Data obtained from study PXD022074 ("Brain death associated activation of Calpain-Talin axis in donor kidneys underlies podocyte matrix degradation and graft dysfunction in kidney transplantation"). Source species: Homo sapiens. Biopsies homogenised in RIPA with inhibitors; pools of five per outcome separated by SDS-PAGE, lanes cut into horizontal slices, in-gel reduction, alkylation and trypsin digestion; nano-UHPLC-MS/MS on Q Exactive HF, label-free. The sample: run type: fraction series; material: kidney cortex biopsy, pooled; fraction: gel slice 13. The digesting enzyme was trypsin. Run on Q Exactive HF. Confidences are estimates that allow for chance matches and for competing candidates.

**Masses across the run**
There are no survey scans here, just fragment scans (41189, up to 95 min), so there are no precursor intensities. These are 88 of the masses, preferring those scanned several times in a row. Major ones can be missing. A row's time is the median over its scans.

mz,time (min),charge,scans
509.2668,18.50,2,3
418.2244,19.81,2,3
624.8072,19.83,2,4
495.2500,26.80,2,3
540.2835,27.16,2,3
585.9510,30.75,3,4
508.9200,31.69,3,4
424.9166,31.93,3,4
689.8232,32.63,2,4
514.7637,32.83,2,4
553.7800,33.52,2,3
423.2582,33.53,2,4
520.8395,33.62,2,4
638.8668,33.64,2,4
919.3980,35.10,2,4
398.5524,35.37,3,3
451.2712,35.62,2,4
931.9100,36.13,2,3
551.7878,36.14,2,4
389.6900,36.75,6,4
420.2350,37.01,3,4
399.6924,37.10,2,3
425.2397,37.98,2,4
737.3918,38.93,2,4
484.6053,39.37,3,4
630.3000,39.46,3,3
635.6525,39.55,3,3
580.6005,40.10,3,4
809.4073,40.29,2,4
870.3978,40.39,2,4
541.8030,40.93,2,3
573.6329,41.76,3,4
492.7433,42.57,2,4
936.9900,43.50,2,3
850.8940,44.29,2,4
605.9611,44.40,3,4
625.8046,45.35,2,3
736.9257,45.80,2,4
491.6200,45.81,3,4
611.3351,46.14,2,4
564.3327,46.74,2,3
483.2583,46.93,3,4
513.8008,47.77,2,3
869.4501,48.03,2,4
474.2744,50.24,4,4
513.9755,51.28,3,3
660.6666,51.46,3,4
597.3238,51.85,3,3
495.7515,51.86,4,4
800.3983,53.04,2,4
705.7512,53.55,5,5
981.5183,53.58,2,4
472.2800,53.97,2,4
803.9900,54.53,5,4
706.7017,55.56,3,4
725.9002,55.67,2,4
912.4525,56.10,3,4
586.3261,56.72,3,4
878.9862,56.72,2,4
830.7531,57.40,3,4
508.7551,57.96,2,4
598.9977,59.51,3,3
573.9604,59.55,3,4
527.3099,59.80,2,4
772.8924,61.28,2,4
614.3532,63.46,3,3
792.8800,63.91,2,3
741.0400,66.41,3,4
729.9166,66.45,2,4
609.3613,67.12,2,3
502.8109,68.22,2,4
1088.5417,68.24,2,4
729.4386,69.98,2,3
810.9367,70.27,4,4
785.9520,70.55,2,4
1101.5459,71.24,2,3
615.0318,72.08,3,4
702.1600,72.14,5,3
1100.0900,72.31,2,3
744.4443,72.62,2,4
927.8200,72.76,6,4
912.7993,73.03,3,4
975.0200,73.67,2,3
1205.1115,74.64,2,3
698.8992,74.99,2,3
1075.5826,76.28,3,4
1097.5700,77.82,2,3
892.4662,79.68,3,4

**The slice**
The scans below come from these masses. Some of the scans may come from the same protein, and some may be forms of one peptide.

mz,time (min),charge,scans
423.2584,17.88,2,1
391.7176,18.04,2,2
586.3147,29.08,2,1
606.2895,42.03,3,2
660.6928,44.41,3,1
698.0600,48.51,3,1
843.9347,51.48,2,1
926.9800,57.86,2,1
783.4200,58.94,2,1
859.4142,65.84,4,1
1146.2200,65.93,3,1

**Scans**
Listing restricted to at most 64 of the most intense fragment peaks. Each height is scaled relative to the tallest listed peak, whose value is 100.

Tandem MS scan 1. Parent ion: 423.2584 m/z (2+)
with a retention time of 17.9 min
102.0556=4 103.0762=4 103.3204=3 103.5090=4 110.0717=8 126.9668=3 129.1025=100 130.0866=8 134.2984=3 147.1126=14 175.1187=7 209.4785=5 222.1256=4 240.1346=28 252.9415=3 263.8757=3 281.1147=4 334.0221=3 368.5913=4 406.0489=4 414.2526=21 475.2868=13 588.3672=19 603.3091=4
Fragment ions:
  147.1126 y1
  475.2868 y4
  588.3672 y5
  129.1025 y1-H2O
  130.0866 y1-NH3
  240.1346 b2-H2O
  414.2526 precursor-H2O++
  102.0556 imm E
Possible sequences:
1. KEIAEKK (highly likely, 90%)
Source protein: Coiled-coil domain-containing protein 34 (CCDC34, Q96HJ3)

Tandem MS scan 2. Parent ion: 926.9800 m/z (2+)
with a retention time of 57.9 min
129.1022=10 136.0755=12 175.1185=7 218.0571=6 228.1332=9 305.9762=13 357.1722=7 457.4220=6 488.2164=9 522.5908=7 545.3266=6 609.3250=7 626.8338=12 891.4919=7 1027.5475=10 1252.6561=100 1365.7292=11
Fragment ions:
  175.1185 y1
  1027.5475 y9
  1252.6561 y11
  626.8338 y11++
  1365.7292 y12
  228.1332 b3
  357.1722 b4
  488.2164 b5
Possible sequences:
1. GGLEMLPQALETHLTSR (highly likely, 90%)
Source protein: Protoporphyrinogen oxidase (PPOX, P50336)

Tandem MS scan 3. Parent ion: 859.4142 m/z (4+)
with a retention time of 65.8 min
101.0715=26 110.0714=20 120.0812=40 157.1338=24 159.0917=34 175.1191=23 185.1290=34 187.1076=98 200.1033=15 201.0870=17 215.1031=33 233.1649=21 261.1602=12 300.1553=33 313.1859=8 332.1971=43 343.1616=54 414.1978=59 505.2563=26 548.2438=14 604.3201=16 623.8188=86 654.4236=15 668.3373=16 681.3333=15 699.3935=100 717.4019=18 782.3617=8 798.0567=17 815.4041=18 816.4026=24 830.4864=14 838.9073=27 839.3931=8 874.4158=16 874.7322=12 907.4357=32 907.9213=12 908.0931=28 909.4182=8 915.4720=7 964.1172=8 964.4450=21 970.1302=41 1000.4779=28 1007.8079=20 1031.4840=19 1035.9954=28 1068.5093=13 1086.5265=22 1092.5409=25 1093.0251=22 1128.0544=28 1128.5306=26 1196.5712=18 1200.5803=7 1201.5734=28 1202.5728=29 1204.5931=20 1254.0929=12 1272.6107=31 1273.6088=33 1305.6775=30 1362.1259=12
Fragment ions:
  175.1191 y1
  699.3935 y6
  623.8188 y10++
  681.3333 y11++
  782.3617 y13++
  838.9073 y14++
  907.4357 y15++
  1000.4779 y16++
  1035.9954 y17++
  1092.5409 y18++
  1128.0544 y19++
  1196.5712 y20++
  798.0567 y20+++
  1254.0929 y21++
  908.0931 y23+++
  970.1302 y24+++
  1007.8079 y25+++
  1031.4840 y26+++
  215.1031 b2
  343.1616 b3
  414.1978 b4
  874.4158 b22+++
  187.1076 a2
  157.1338 int(AL-CO)
  185.1290 int(AL)
  200.1033 int(QA)
  313.1859 int(QAL)
  548.2438 int(DFRE)
  101.0715 imm Q
  110.0714 imm H
  120.0812 imm F
  159.0917 imm W
Possible sequences:
1. DVQALWTNDHALAWHLSDDFREDPVAWAR (almost certain, 99%)
Source protein: Sushi domain-containing protein 2 (SUSD2, Q9UGT4)

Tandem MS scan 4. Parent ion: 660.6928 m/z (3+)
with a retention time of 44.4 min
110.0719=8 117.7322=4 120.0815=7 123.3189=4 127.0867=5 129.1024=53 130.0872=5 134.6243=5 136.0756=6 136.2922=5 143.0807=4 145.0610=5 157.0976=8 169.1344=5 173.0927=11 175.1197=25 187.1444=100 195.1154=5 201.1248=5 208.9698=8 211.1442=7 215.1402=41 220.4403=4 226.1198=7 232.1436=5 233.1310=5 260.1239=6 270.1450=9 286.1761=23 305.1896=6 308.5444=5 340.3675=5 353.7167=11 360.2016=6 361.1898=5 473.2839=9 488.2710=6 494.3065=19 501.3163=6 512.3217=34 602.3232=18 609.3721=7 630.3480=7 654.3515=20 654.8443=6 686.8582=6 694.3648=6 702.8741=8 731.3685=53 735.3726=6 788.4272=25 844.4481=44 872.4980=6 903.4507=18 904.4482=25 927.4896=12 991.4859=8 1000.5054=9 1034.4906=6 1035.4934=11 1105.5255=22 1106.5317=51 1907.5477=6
Fragment ions:
  175.1197 y1
  360.2016 y3
  473.2839 y4
  602.3232 y5
  731.3685 y6
  844.4481 y7
  991.4859 y8
  157.0976 b2
  512.3217 b5
  609.3721 b6
  305.1896 b6++
  353.7167 b7++
  927.4896 y8-CH4SO
  494.3065 b5-H2O
  872.4980 b9-H2O
  129.1024 a2
Possible sequences:
1. GVNKLPPPSVM(+15.99)IEEINAR (almost certain, 99%)
Source protein: Flavin-containing monooxygenase 1 (FMO1, Q01740)

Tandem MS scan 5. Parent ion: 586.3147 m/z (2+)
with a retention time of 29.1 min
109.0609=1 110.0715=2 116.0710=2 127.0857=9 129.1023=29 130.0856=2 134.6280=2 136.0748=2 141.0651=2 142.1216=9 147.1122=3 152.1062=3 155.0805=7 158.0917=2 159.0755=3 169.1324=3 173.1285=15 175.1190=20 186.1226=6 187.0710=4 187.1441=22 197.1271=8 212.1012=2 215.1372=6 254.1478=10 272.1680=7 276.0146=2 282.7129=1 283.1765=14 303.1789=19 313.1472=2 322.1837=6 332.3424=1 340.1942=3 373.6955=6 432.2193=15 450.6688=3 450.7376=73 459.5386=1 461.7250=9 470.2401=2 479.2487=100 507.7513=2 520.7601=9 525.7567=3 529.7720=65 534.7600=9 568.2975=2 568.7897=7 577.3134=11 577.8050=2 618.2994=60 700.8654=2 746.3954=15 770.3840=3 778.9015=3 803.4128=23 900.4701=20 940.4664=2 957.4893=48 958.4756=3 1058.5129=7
Fragment ions:
  175.1190 y1
  303.1789 y3
  432.2193 y4
  618.2994 y5
  746.3954 y6
  803.4128 y7
  900.4701 y8
  450.7376 y8++
  957.4893 y9
  479.2487 y9++
  529.7720 y10++
  215.1372 b2
  158.0917 y1-NH3
  940.4664 y9-NH3
  470.2401 y9-H2O++
  197.1271 b2-H2O
  254.1478 b3-H2O
  187.1441 a2
  577.3134 precursor-H2O++
  577.8050 precursor-NH3++
  127.0857 int(GP-CO)
  141.0651 int(TG-H2O)
  155.0805 int(GP)
  159.0755 int(TG)
  186.1226 int(GK)
  187.0710 int(EG)
  212.1012 int(GPG)
  283.1765 int(PGK)
Possible sequences:
1. LTGPGKWEGAR (almost certain, 99%)
Source protein: Flavin-containing monooxygenase 1 (FMO1, Q01740)

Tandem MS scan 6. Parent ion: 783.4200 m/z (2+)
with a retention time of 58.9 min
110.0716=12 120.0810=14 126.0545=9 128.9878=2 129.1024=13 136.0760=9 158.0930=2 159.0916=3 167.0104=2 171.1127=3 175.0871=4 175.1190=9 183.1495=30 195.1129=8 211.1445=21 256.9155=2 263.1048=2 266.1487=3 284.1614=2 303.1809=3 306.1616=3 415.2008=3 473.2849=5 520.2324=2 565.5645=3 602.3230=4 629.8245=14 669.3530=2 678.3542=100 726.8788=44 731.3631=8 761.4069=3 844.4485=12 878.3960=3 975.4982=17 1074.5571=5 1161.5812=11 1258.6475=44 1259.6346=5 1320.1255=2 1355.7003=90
Compared with scan 4, the neutral mass is about 414.23 Da lighter. Shared peaks include that scan's y1, y4, y5, y6 and y7.
Fragment ions:
  175.1190 y1
  473.2849 y4
  602.3230 y5
  731.3631 y6
  844.4485 y7
  975.4982 y8
  1074.5571 y9
  1161.5812 y10
  1258.6475 y11
  629.8245 y11++
  1355.7003 y12
  678.3542 y12++
  726.8788 y13++
  211.1445 b2
  158.0930 y1-NH3
  669.3530 y12-H2O++
  183.1495 a2
  195.1129 int(PP)
  266.1487 int(PSV-H2O)
  284.1614 int(PSV)
  415.2008 int(PSVM)
Possible sequences:
1. LPPPSVMIEEINAR (almost certain, 99%)
Source protein: Flavin-containing monooxygenase 1 (FMO1, Q01740)

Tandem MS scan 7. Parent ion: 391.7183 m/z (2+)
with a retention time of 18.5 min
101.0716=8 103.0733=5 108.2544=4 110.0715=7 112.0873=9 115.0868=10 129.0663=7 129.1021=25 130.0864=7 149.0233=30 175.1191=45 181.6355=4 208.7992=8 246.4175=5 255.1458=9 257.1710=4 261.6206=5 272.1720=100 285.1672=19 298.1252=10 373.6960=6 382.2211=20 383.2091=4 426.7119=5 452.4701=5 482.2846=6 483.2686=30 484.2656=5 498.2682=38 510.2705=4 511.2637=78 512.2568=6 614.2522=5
Fragment ions:
  175.1191 y1
  272.1720 y2
  498.2682 y4
  129.0663 b2
  285.1672 b3
  382.2211 b4
  511.2637 b5
  255.1458 y2-NH3
  101.0716 a2
  257.1710 a3
  483.2686 a5
  383.2091 precursor-NH3++
  112.0873 imm R-NH3
Possible sequences:
1. GARPEPR (almost certain, 99%)
Source protein: Lipase maturation factor 1 (LMF1, Q96S06)

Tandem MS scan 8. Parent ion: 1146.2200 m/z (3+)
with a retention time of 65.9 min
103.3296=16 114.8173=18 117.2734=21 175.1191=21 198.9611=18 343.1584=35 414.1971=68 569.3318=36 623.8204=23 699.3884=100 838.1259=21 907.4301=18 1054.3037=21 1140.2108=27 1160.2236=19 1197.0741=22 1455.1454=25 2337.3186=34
Fragment ions:
  175.1191 y1
  699.3884 y6
  623.8204 y10++
  907.4301 y15++
  343.1584 b3
  414.1971 b4
Possible sequences:
1. DVQALWTNDHALAWHLSDDFREDPVAWAR at M+2 (about even, 45%)
2. DVQALWTN(+0.98)DHALAWHLSDDFREDPVAWAR at M+1 (less likely, 15%)
A deamidated peptide is hard to tell from a heavier isotope of the unmodified one.
Source protein: Sushi domain-containing protein 2 (SUSD2, Q9UGT4), if the peptide is right

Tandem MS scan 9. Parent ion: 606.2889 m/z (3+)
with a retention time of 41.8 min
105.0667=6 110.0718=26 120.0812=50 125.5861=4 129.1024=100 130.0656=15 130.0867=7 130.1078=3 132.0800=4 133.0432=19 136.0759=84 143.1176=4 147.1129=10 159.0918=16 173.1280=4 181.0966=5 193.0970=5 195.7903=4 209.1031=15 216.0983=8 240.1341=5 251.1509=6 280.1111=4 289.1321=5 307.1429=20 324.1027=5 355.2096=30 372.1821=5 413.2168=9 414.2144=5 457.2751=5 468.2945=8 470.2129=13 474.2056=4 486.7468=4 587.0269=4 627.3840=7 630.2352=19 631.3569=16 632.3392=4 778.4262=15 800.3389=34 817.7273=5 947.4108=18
Fragment ions:
  147.1129 y1
  307.1429 y2
  470.2129 y3
  630.2352 y4
  800.3389 y6
  947.4108 y7
  474.2056 y7++
  372.1821 b3
  129.1024 y1-H2O
  130.0867 y1-NH3
  289.1321 y2-H2O
  240.1341 b2-H2O
  324.1027 int(C(+57.02)Y)
  120.0812 imm F
  133.0432 imm C(cam)
  136.0759 imm Y
  159.0918 imm W
Possible sequences:
1. KENKPSWFGLC(+57.02)YC(+57.02)K (almost certain, 99%)
Source protein: Flavin-containing monooxygenase 1 (FMO1, Q01740)
Another precursor seems to contribute: KISQLGYSC(+57.02)FYIHAK [z=3] - y3 355.2096, b4 457.2751, y4 468.2945, b6 627.3840, y5 631.3569, y6 778.4262

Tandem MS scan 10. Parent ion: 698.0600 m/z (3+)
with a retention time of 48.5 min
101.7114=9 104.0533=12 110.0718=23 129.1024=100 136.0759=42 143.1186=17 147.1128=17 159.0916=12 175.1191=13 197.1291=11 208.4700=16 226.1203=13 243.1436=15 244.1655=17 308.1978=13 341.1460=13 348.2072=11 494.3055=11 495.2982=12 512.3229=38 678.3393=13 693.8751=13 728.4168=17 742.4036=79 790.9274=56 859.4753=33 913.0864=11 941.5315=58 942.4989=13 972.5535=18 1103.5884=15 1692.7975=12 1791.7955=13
Fragment ions:
  147.1128 y1
  859.4753 y7
  972.5535 y8
  1103.5884 y9
  693.8751 y12++
  742.4036 y13++
  790.9274 y14++
  512.3229 b5
  495.2982 b10++
  494.3055 b5-H2O
  129.1024 a2
  243.1436 a3
  308.1978 int(LPP)
  104.0533 imm M
Possible sequences:
1. GVNKLPPPSVMIEEINARK (highly likely, 90%)
Source protein: Flavin-containing monooxygenase 1 (FMO1, Q01740)

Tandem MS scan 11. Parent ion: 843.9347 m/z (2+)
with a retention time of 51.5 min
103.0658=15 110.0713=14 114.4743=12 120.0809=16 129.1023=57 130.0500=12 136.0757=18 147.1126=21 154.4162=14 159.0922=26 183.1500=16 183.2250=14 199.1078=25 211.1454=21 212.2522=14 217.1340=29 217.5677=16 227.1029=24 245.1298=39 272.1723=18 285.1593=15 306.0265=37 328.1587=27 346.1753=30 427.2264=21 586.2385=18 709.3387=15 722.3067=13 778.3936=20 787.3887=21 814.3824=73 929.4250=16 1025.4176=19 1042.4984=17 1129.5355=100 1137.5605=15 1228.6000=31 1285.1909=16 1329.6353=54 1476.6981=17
Fragment ions:
  272.1723 y2
  814.3824 y7
  929.4250 y8
  1042.4984 y9
  1129.5355 y10
  1228.6000 y11
  1329.6353 y12
  1476.6981 y13
  787.3887 y14++
  211.1454 b2
  778.3936 y14-H2O++
  183.1500 a2
  346.1753 int(PFT)
  110.0713 imm H
  120.0809 imm F
Possible sequences:
1. IPFTVSLDNGHSFPR (almost certain, 99%)
Source protein: Sushi domain-containing protein 2 (SUSD2, Q9UGT4)

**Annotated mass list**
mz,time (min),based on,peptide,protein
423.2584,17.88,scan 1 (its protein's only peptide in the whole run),KEIAEKK,CCDC34 (rests on one peptide)
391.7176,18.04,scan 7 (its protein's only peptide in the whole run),GARPEPR,LMF1 (rests on one peptide)
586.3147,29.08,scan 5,LTGPGKWEGAR,FMO1
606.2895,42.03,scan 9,KENKPSWFGLC(+57.02)YC(+57.02)K,FMO1
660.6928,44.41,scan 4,GVNKLPPPSVM(+15.99)IEEINAR,FMO1
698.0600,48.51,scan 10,GVNKLPPPSVMIEEINARK,FMO1
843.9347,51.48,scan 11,IPFTVSLDNGHSFPR,SUSD2
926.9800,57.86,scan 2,GGLEMLPQALETHLTSR,PPOX
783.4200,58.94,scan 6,LPPPSVMIEEINAR,FMO1
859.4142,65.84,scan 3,DVQALWTNDHALAWHLSDDFREDPVAWAR,SUSD2
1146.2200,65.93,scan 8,DVQALWTNDHALAWHLSDDFREDPVAWAR at M+2 (only a guess),"SUSD2, if the peptide is right"

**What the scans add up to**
- Scans 3 and 11: 2 peptides of Sushi domain-containing protein 2 (SUSD2, Q9UGT4). These scans cover residues 126-140 and 262-290 of its 822 residues. Scan 8 may belong here too.
- Scans 4, 5, 6, 9 and 10: 5 peptides of Flavin-containing monooxygenase 1 (FMO1, Q01740). These scans cover residues 395-426 and 475-485 of its 532 residues.